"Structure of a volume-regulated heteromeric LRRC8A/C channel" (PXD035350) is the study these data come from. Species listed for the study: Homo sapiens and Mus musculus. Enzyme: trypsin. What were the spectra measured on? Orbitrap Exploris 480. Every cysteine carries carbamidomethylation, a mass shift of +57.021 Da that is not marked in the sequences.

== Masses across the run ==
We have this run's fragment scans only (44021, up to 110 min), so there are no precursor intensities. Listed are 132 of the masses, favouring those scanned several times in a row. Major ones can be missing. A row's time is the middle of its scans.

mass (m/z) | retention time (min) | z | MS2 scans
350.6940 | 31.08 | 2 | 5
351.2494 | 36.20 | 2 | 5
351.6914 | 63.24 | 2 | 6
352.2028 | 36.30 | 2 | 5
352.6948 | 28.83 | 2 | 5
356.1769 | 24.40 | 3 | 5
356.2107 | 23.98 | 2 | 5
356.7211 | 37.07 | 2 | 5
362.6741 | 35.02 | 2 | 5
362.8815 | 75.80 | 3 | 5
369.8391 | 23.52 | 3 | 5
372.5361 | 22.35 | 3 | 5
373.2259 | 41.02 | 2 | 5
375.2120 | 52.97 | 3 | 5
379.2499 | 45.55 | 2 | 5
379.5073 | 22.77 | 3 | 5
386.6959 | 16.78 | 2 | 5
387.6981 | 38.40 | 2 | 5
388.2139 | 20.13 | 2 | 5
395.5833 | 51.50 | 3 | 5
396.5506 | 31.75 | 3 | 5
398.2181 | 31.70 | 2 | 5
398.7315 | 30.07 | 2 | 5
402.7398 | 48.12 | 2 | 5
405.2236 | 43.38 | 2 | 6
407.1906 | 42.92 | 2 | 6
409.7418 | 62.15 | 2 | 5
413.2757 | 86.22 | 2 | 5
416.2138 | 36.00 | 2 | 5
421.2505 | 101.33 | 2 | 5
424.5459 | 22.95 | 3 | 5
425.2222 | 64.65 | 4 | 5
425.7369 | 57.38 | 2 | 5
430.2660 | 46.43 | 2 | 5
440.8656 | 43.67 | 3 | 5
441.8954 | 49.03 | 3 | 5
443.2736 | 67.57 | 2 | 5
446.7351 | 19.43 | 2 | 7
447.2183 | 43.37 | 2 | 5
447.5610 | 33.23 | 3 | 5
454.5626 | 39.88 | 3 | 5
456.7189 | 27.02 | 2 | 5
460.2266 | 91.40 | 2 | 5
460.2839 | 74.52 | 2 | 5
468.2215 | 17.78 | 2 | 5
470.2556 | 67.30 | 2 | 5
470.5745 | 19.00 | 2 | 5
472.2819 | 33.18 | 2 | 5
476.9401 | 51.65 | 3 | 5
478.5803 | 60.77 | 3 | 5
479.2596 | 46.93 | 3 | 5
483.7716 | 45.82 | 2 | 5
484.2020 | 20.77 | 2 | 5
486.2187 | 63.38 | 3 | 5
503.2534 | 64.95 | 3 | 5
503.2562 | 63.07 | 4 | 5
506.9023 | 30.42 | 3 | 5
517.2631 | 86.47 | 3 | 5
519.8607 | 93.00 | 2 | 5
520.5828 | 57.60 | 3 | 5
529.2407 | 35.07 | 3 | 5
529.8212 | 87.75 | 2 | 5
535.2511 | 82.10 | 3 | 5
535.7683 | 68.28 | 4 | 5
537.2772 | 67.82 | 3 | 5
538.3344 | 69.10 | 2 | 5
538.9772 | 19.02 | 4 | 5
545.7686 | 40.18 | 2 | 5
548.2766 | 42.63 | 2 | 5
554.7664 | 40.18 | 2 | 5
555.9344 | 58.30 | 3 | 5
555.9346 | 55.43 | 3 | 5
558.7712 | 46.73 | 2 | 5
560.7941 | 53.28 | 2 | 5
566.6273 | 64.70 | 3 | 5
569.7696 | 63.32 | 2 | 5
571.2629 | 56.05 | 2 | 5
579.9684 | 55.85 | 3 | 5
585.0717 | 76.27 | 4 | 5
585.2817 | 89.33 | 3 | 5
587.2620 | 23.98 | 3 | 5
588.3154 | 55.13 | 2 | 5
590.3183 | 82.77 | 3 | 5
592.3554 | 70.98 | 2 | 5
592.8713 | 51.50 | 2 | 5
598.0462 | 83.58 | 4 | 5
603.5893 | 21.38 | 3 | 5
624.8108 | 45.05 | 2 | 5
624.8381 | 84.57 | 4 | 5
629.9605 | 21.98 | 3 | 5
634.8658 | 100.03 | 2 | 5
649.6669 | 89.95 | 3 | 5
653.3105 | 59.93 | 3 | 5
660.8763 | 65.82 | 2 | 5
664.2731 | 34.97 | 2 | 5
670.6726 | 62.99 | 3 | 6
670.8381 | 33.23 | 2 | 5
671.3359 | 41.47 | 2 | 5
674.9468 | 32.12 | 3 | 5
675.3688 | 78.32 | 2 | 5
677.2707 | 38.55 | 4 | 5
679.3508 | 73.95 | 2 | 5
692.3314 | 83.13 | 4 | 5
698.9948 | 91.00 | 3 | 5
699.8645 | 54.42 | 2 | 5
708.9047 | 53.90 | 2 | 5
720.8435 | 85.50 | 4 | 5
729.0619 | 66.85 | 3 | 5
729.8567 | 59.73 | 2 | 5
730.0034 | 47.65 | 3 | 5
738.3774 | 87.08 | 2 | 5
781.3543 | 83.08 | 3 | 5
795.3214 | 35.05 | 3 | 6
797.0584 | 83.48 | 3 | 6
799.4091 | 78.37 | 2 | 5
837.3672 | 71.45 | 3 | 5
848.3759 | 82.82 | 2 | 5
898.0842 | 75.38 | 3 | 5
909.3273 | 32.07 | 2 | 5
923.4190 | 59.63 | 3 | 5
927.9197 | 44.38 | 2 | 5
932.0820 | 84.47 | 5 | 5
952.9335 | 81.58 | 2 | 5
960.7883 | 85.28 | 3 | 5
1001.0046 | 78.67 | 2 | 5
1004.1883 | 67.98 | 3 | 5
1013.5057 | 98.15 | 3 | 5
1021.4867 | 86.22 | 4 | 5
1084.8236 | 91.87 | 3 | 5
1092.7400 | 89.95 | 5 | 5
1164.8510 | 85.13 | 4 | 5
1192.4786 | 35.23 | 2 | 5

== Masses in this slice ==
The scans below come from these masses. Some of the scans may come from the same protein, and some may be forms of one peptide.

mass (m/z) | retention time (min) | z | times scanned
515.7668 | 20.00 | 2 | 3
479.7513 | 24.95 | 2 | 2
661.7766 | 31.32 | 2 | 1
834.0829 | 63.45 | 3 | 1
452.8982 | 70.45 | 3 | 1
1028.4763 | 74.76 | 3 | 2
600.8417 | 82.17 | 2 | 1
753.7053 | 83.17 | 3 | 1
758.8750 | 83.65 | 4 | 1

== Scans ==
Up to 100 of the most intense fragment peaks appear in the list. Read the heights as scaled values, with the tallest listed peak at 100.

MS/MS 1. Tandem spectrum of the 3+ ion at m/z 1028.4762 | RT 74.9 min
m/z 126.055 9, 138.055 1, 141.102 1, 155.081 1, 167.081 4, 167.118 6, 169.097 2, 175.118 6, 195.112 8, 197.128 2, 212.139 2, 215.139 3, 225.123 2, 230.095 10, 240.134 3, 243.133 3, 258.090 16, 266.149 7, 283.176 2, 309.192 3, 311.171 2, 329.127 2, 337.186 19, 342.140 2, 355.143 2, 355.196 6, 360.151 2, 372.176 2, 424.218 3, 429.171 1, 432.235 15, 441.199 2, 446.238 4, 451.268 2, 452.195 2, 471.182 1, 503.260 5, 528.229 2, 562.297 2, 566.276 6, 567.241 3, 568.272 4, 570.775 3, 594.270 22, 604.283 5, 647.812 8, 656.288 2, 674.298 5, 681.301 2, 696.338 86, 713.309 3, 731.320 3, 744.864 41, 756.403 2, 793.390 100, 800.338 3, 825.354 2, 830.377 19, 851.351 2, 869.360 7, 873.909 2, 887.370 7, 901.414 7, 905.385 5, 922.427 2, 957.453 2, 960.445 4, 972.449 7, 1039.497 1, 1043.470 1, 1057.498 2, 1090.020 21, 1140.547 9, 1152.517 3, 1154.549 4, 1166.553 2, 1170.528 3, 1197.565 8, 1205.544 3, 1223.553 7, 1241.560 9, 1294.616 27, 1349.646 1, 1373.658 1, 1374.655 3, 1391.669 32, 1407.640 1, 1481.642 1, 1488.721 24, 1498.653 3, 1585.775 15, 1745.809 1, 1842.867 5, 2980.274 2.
Interpreted peaks:
- 175.118: y1
- 432.235: y3
- 604.283: y5
- 830.377: y7
- 901.414: y8
- 972.449: y9
- 1140.547: y11
- 570.775: y11(2+)
- 1197.565: y12
- 1294.616: y13
- 647.812: y13(2+)
- 1391.669: y14
- 696.338: y14(2+)
- 1488.721: y15
- 744.864: y15(2+)
- 1585.775: y16
- 793.390: y16(2+)
- 1745.809: y17
- 1842.867: y18
- 957.453: y19(2+)
- 1090.020: y22(2+)
- 243.133: b2
- 372.176: b3
- 674.298: b7
- 731.320: b8
- 905.385: b10
- 1170.528: b13
- 1241.560: b14
- 1498.653: b16
- 1373.658: y14-H2O
- 225.123: b2-H2O
- 441.199: b4-H2O
- 528.229: b5-H2O
- 656.288: b7-H2O
- 713.309: b8-H2O
- 800.338: b9-H2O
- 887.370: b10-H2O
- 1152.517: b13-H2O
- 1223.553: b14-H2O
- 215.139: a2
- 141.102: int. PA-CO
- 155.081: int. PG
- 167.118: int. PP-CO
- 169.097: int. PA
- 195.112: int. PP
- 230.095: int. PC-CO
- 240.134: int. PAA
- 258.090: int. PC
- 266.149: int. PPA
- 311.171: int. PAAA
- 329.127: int. APC
- 337.186: int. PPAA
- 355.143: int. PCP
- 446.238: int. PPPPG
- 452.195: int. PCPP
- 594.270: int. PPAAPC
Possible peptides:
1. ELESSGAGSSPPAAPCPPPPGPAAAPEGDWAR - very high, 99%
Protein: Zinc finger BED domain-containing protein 3 (ZBED3, Q96IU2)

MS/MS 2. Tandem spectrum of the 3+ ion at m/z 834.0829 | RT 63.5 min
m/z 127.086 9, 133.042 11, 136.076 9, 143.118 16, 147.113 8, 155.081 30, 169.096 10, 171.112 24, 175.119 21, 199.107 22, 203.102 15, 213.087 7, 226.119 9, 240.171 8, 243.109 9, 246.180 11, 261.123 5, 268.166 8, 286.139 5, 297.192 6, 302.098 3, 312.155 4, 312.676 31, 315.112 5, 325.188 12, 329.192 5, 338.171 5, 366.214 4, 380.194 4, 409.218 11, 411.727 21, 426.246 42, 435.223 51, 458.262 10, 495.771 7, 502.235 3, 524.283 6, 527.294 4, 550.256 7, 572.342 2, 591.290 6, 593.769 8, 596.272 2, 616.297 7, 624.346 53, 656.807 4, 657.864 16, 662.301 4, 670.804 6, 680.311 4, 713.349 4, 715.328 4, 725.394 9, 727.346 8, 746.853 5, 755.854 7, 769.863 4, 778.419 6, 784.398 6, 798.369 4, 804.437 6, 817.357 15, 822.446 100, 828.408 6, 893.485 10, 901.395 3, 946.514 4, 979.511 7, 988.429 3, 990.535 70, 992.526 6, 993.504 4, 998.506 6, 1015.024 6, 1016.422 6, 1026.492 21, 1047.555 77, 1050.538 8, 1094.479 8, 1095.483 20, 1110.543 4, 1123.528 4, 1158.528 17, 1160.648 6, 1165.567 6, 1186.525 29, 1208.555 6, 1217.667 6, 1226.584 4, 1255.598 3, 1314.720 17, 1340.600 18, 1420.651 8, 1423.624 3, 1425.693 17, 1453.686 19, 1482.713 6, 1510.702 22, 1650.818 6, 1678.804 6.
Interpreted peaks:
- 175.119: y1
- 329.192: y3
- 426.246: y4
- 527.294: y5
- 624.346: y6
- 312.676: y6(2+)
- 725.394: y7
- 822.446: y8
- 411.727: y8(2+)
- 893.485: y9
- 990.535: y10
- 495.771: y10(2+)
- 1047.555: y11
- 524.283: y11(2+)
- 1160.648: y12
- 1217.667: y13
- 1314.720: y14
- 657.864: y14(2+)
- 979.511: y20(2+)
- 1015.024: y21(2+)
- 1050.538: y22(2+)
- 1165.567: y24(2+)
- 171.112: b2
- 286.139: b3
- 784.398: b8
- 1026.492: b11
- 1186.525: b12
- 593.769: b12(2+)
- 1340.600: b14
- 670.804: b14(2+)
- 1453.686: b15
- 727.346: b15(2+)
- 1510.702: b16
- 755.854: b16(2+)
- 1678.804: b18
- 409.218: y4-NH3
- 804.437: y8-H2O
- 596.272: b7-H2O
- 746.853: b16-H2O(2+)
- 143.118: a2
- 998.506: a11
- 1158.528: a12
- 1425.693: a15
- 1482.713: a16
- 828.408: parent-NH3(3+)
- 127.086: int. PG-CO
- 155.081: int. PG
- 169.096: int. PA
- 199.107: int. PT
- 226.119: int. GPA
- 243.109: int. GGQ
- 268.166: int. PGL
- 302.098: int. DDA
- 315.112: int. CPG
- 325.188: int. PGLG
- 133.042: imm(C(cam))
Possible peptides:
1. GLDDAAAR[Methyl]GGQCPGLGPAPTPTPPGR - high, 85%
2. none of these - very low, 15%
Protein: Zinc finger BED domain-containing protein 3 (ZBED3, Q96IU2)

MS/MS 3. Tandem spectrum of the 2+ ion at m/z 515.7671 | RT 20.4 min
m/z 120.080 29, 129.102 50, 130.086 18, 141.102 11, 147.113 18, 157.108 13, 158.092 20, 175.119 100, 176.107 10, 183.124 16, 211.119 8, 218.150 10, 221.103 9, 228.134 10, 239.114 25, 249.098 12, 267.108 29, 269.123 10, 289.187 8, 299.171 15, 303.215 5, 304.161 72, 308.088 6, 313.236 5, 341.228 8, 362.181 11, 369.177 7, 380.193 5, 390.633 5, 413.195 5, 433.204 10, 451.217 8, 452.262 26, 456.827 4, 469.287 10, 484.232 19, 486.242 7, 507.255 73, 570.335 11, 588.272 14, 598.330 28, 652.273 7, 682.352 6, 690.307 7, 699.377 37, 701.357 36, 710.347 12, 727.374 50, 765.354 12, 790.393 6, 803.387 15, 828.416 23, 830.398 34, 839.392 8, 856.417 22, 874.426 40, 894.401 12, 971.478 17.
Interpreted peaks:
- 175.119: y1
- 304.161: y2
- 433.204: y3
- 690.307: y5
- 803.387: y6
- 874.426: y7
- 341.228: b3
- 469.287: b4
- 598.330: b5
- 727.374: b6
- 856.417: b7
- 157.108: y1-H2O
- 158.092: y1-NH3
- 211.119: b2-NH3
- 452.262: b4-NH3
- 710.347: b6-NH3
- 839.392: b7-NH3
- 313.236: a3
- 570.335: a5
- 699.377: a6
- 828.416: a7
- 507.255: parent-NH3(2+)
Possible peptides:
1. RALQEEER - very high, 99%
Protein: Zinc finger BED domain-containing protein 3 (ZBED3, Q96IU2)

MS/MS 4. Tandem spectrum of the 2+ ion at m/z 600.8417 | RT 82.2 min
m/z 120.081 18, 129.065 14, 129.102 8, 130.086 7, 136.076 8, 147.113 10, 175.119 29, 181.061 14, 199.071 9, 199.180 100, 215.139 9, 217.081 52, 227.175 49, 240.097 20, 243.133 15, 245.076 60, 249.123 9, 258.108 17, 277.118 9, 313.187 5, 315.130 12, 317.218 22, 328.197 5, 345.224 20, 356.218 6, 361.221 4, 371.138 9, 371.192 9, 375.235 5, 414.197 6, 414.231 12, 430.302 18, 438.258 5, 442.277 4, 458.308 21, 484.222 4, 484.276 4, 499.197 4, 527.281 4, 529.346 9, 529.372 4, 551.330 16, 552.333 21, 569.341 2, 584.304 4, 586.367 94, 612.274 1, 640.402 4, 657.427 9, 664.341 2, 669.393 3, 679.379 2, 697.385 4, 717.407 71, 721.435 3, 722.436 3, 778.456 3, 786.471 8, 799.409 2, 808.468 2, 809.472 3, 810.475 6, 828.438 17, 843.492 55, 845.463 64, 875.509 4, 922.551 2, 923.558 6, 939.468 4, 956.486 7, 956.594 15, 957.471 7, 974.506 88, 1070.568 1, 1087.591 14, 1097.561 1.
Interpreted peaks:
- 175.119: y1
- 345.224: y3
- 458.308: y4
- 529.346: y5
- 586.367: y6
- 717.407: y7
- 845.463: y8
- 974.506: y9
- 1087.591: y10
- 227.175: b2
- 356.218: b3
- 484.276: b4
- 328.197: y3-NH3
- 569.341: y6-NH3
- 828.438: y8-NH3
- 1070.568: y10-NH3
- 199.180: a2
- 129.065: int. GA
- 215.139: int. LE-CO
- 240.097: int. EQ-H2O
- 243.133: int. LE
- 258.108: int. EQ
- 313.187: int. GALA
- 371.192: int. LEQ
Possible peptides:
1. LLEQMGALAVR - very high, 99%
Protein: Zinc finger BED domain-containing protein 3 (ZBED3, Q96IU2)
Probable second peptide in the scan: DELGEQVLGLK [z=2] - y1 147.113, b2 245.076, y3 317.218, y4 430.302, y5 529.372, y6 657.427, y7 786.471, y8 843.492

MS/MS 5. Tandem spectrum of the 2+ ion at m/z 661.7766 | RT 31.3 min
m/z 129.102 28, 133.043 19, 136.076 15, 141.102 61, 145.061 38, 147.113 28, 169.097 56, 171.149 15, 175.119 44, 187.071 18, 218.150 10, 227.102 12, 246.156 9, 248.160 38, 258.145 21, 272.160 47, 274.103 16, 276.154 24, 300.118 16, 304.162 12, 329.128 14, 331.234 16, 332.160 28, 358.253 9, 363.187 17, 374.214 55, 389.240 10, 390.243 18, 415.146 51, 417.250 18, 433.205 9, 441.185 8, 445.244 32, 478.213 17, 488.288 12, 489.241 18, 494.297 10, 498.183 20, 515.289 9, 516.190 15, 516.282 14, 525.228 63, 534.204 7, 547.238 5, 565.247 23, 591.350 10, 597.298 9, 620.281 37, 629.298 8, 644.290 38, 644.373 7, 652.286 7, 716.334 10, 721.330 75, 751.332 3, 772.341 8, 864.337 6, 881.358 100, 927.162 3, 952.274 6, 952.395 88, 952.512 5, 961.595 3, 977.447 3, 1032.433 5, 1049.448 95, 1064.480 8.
Interpreted peaks:
- 175.119: y1
- 246.156: y2
- 374.214: y3
- 489.241: y4
- 620.281: y5
- 721.330: y6
- 881.358: y7
- 441.185: y7(2+)
- 952.395: y8
- 1049.448: y9
- 525.228: y9(2+)
- 145.061: b2
- 274.103: b3
- 864.337: y7-NH3
- 141.102: int. PA-CO
- 169.097: int. PA
- 187.071: int. GE
- 227.102: int. EP
- 329.128: int. PAC
- 133.043: imm(C(cam))
Possible peptides:
1. SGEPACTMDQAR - very high, 99%
Protein: Zinc finger BED domain-containing protein 3 (ZBED3, Q96IU2)

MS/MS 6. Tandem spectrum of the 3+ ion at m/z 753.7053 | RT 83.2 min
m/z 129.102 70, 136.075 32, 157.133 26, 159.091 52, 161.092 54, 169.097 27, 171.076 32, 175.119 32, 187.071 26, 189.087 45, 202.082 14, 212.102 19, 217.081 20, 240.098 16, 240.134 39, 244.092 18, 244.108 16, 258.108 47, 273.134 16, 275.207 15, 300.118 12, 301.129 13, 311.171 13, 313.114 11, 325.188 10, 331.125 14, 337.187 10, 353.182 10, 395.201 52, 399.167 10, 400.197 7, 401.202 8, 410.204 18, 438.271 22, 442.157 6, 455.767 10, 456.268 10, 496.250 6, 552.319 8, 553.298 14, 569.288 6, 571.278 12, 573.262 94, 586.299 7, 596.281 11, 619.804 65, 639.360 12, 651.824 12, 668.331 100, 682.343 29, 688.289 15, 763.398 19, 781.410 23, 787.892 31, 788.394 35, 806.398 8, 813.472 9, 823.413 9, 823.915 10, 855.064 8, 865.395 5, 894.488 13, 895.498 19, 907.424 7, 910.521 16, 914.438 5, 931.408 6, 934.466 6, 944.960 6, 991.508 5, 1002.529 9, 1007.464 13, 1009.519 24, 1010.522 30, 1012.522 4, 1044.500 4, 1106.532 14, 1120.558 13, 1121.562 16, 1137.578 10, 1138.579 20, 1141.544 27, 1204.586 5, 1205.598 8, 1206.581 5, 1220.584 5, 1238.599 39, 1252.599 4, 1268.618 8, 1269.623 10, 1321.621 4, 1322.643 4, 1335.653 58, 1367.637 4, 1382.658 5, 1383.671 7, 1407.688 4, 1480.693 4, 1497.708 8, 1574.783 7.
Interpreted peaks:
- 175.119: y1
- 573.262: y5
- 688.289: y6
- 931.408: y8
- 1044.500: y9
- 1141.544: y10
- 571.278: y10(2+)
- 1238.599: y11
- 619.804: y11(2+)
- 1335.653: y12
- 668.331: y12(2+)
- 1574.783: y15
- 787.892: y15(2+)
- 823.413: y16(2+)
- 944.960: y18(2+)
- 187.071: b2
- 258.108: b3
- 1220.584: y11-H2O
- 240.098: b3-H2O
- 353.182: b4-H2O
- 410.204: b5-H2O
- 596.281: b6-H2O
- 240.134: int. APA
- 311.171: int. APAA
- 337.187: int. PAAP
- 159.091: imm(W)
- 788.394: y15(2+) isotope
- 823.915: y16(2+) isotope
Possible peptides:
1. EGALGWAPAAPPPLKDDPEGDR - very high, 99%
Protein: Zinc finger BED domain-containing protein 3 (ZBED3, Q96IU2)

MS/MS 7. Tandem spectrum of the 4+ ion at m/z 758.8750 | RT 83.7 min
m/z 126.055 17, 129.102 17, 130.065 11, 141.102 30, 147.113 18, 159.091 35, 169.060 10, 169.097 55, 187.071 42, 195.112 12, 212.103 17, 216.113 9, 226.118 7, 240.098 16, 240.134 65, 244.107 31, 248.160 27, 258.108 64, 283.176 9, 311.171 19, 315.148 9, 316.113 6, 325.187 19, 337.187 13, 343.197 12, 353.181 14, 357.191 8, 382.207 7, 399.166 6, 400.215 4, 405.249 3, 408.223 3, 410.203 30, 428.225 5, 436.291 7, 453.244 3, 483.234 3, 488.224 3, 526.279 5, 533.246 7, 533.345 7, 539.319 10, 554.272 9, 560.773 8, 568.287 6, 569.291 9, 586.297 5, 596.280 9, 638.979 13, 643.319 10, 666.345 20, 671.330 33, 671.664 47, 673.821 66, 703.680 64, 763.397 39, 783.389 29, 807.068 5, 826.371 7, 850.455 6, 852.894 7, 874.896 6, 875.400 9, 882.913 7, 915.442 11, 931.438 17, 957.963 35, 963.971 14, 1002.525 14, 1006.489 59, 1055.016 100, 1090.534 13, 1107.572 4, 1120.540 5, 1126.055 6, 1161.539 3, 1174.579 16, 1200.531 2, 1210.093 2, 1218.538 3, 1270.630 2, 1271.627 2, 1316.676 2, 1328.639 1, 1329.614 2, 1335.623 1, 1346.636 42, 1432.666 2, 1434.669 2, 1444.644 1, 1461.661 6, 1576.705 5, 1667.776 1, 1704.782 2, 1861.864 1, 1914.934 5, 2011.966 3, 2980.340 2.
Compared with scan 6, this peptide measures about 773.38 Da heavier. Shared peaks include that scan's b2 and b3. Moved by the same mass, divided by the ion's charge: that scan's y5 to 1346.636 (y12 here), y6 to 1461.661 (y13 here), y8 to 1704.782 (y15 here), y10 to 1914.934 (y17 here), y10(2+) to 957.963 (y17(2+) here).
Interpreted peaks:
- 147.113: y1
- 248.160: y2
- 1120.540: y10
- 560.773: y10(2+)
- 1346.636: y12
- 673.821: y12(2+)
- 1461.661: y13
- 1704.782: y15
- 852.894: y15(2+)
- 1914.934: y17
- 957.963: y17(2+)
- 638.979: y17(3+)
- 2011.966: y18
- 1006.489: y18(2+)
- 671.330: y18(3+)
- 1055.016: y19(2+)
- 703.680: y19(3+)
- 1090.534: y20(2+)
- 1126.055: y21(2+)
- 1174.579: y22(2+)
- 783.389: y22(3+)
- 1210.093: y23(2+)
- 807.068: y23(3+)
- 187.071: b2
- 258.108: b3
- 129.102: y1-H2O
- 1329.614: y12-NH3
- 1444.644: y13-NH3
- 169.060: b2-H2O
- 240.098: b3-H2O
- 353.181: b4-H2O
- 410.203: b5-H2O
- 596.280: b6-H2O
- 141.102: int. AP-CO
- 169.097: int. AP
- 195.112: int. PP
- 216.113: int. GW-CO
- 240.134: int. APA
- 244.107: int. GW
- 311.171: int. APAA
- 337.187: int. PAAP
- 357.191: int. LGW
- 405.249: int. PPPL
- 436.291: int. PPLK
- 533.345: int. PPPLK
- 569.291: int. PLKDD
- 666.345: int. PPLKDD
- 159.091: imm(W)
- 671.664: y18(3+) isotope
Possible peptides:
1. EGALGWAPAAPPPLKDDPEGDRDGCVITK - very high, 99%
Protein: Zinc finger BED domain-containing protein 3 (ZBED3, Q96IU2)

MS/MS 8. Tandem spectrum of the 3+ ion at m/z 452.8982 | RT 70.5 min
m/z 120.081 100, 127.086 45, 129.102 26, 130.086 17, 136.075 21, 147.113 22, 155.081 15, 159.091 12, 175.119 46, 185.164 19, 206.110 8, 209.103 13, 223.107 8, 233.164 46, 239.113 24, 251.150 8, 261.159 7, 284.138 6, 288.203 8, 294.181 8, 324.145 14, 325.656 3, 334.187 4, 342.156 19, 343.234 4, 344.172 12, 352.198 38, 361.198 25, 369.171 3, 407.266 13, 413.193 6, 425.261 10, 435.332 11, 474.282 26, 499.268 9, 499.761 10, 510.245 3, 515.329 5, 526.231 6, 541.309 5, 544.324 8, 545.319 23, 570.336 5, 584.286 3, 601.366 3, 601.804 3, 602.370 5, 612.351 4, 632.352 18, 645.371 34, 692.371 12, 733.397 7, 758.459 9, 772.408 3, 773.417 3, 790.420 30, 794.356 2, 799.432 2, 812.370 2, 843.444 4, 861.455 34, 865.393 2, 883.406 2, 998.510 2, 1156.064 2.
Interpreted peaks:
- 175.119: y1
- 361.198: y2
- 474.282: y3
- 545.319: y4
- 632.352: y5
- 733.397: y6
- 790.420: y7
- 861.455: y8
- 998.510: y9
- 499.761: y9(2+)
- 601.804: y11(2+)
- 155.081: b2
- 284.138: b6(2+)
- 812.370: b9
- 883.406: b10
- 344.172: y2-NH3
- 772.408: y7-H2O
- 843.444: y8-H2O
- 794.356: b9-H2O
- 865.393: b10-H2O
- 127.086: a2
- 209.103: int. HA
- 342.156: int. GFH
- 413.193: int. GFHA
- 510.245: int. PGFHA
- 120.081: imm(F)
- 159.091: imm(W)
Possible peptides:
1. GPGFHAGTSALWR - very high, 99%
Protein: Zinc finger BED domain-containing protein 3 (ZBED3, Q96IU2)
Probable second peptide in the scan: FITHLFK [z=2] - y1 147.113, b2 261.159, y2 294.181, y3 407.266, b4 499.268, y4 544.324, b5 612.351, y5 645.371, y6 758.459

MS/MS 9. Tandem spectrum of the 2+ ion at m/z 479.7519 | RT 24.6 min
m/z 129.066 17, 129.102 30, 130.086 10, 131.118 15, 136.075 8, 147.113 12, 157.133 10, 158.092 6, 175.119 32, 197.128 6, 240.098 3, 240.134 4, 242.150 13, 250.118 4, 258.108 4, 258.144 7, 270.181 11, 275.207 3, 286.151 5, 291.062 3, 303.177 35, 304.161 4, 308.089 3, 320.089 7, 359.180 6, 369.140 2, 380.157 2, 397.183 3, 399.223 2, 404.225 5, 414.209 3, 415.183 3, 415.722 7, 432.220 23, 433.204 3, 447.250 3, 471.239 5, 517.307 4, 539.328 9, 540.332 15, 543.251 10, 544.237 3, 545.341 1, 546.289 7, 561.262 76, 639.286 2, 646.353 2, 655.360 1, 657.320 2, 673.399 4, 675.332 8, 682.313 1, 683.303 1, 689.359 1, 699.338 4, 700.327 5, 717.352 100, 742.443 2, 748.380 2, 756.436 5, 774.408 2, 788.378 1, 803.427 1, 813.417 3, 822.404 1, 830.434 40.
Interpreted peaks:
- 175.119: y1
- 303.177: y2
- 432.220: y3
- 561.262: y4
- 242.150: b2
- 158.092: y1-NH3
- 286.151: y2-NH3
- 414.209: y3-H2O
- 543.251: y4-H2O
- 544.237: y4-NH3
- 813.417: y6-NH3
- 471.239: parent-NH3(2+)
- 240.098: int. EQ-H2O
- 258.108: int. EQ
Possible peptides:
1. QLREEQR - high, 90%

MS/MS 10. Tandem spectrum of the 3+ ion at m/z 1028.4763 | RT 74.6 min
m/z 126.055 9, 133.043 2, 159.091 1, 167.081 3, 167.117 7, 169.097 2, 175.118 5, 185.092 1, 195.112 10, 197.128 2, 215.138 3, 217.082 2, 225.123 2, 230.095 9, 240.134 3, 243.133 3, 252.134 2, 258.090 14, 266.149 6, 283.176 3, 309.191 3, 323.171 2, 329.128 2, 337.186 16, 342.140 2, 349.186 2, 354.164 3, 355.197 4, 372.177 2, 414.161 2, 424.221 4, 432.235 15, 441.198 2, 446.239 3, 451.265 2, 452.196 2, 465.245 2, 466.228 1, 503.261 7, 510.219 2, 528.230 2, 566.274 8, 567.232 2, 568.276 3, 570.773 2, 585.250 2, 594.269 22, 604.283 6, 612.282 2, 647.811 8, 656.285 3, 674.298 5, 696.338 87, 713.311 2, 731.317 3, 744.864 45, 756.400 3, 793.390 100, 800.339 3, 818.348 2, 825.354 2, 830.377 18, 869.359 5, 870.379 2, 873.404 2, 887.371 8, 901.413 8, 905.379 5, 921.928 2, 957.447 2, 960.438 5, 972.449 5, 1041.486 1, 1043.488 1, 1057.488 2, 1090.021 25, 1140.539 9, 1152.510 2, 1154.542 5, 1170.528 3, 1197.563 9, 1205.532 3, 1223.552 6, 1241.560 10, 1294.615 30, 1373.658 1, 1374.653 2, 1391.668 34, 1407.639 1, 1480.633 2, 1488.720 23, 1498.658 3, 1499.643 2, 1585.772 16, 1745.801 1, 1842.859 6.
Same precursor as scan 1 and at about the same time. Shared peaks include scan 1's y15, y15(2+), y16, y16(2+), y17, y18, y19(2+) and y22(2+).
Interpreted peaks:
- 175.118: y1
- 432.235: y3
- 604.283: y5
- 830.377: y7
- 901.413: y8
- 972.449: y9
- 1043.488: y10
- 1140.539: y11
- 570.773: y11(2+)
- 1197.563: y12
- 1294.615: y13
- 647.811: y13(2+)
- 1391.668: y14
- 696.338: y14(2+)
- 1488.720: y15
- 744.864: y15(2+)
- 1585.772: y16
- 793.390: y16(2+)
- 1745.801: y17
- 873.404: y17(2+)
- 1842.859: y18
- 921.928: y18(2+)
- 957.447: y19(2+)
- 1041.486: y21(2+)
- 1090.021: y22(2+)
- 243.133: b2
- 372.177: b3
- 674.298: b7
- 731.317: b8
- 818.348: b9
- 905.379: b10
- 1170.528: b13
- 1241.560: b14
- 1373.658: y14-H2O
- 225.123: b2-H2O
- 354.164: b3-H2O
- 441.198: b4-H2O
- 528.230: b5-H2O
- 585.250: b6-H2O
- 656.285: b7-H2O
- 713.311: b8-H2O
- 800.339: b9-H2O
- 887.371: b10-H2O
- 1152.510: b13-H2O
- 1223.552: b14-H2O
- 1480.633: b16-H2O
- 215.138: a2
- 167.081: int. SP-H2O
- 167.117: int. PP-CO
- 169.097: int. PA
- 185.092: int. SP
- 195.112: int. PP
- 217.082: int. ES
- 230.095: int. PC-CO
- 240.134: int. PAA
- 252.134: int. PPG
- 258.090: int. PC
- 266.149: int. PPA
- 323.171: int. PGPA
- 329.128: int. APC
- 337.186: int. PPAA
- 349.186: int. PPPG
- 446.239: int. PPPPG
- 452.196: int. PCPP
- 465.245: int. PGPAAA
- 594.269: int. PPAAPC
- 133.043: imm(C(cam))
- 159.091: imm(W)
Possible peptides:
1. ELESSGAGSSPPAAPCPPPPGPAAAPEGDWAR - very high, 99%
Protein: Zinc finger BED domain-containing protein 3 (ZBED3, Q96IU2)

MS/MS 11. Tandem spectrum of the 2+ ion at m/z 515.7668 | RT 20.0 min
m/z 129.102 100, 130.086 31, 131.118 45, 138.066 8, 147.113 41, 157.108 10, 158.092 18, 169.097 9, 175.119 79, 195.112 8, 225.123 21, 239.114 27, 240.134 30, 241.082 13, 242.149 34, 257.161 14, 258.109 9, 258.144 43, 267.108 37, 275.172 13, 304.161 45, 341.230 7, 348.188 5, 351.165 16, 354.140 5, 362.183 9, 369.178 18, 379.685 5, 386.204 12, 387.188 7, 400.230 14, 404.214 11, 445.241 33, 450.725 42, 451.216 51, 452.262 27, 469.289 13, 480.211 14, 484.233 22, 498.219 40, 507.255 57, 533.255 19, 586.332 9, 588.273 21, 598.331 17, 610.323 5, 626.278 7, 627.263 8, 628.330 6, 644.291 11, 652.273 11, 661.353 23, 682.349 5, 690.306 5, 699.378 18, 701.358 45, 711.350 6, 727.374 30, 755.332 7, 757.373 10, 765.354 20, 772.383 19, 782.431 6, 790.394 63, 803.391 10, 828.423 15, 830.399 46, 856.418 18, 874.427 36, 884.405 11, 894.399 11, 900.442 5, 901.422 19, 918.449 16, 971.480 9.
Same precursor as scan 3 and at about the same time. The peaks in common include that scan's b5, b6, b7, y1, y2, y5, y6 and y7.
Interpreted peaks:
- 175.119: y1
- 304.161: y2
- 690.306: y5
- 803.391: y6
- 874.427: y7
- 341.230: b3
- 469.289: b4
- 598.331: b5
- 727.374: b6
- 856.418: b7
- 157.108: y1-H2O
- 158.092: y1-NH3
- 452.262: b4-NH3
- 699.378: a6
- 828.423: a7
- 507.255: parent-NH3(2+)
Possible peptides:
1. RALQEEER - very high, 99%
Protein: Zinc finger BED domain-containing protein 3 (ZBED3, Q96IU2)

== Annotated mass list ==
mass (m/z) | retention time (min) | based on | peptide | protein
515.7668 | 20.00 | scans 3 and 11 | RALQEEER | ZBED3
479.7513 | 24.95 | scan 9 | QLREEQR | -
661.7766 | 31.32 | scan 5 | SGEPACTMDQAR | ZBED3
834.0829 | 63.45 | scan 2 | GLDDAAAR[Methyl]GGQCPGLGPAPTPTPPGR | ZBED3
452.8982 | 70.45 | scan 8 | GPGFHAGTSALWR | ZBED3
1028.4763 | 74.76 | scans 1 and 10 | ELESSGAGSSPPAAPCPPPPGPAAAPEGDWAR | ZBED3
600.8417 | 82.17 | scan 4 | LLEQMGALAVR | ZBED3
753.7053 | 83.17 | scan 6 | EGALGWAPAAPPPLKDDPEGDR | ZBED3
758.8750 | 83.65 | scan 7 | EGALGWAPAAPPPLKDDPEGDRDGCVITK | ZBED3

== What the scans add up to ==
- Scans 1, 2, 3, 4, 5, 6, 7, 8, 10 and 11: 8 peptides of Zinc finger BED domain-containing protein 3 (ZBED3, Q96IU2). These scans cover residues 3-40, 79-91, 100-142, 169-176 and 203-231 of its 234 residues.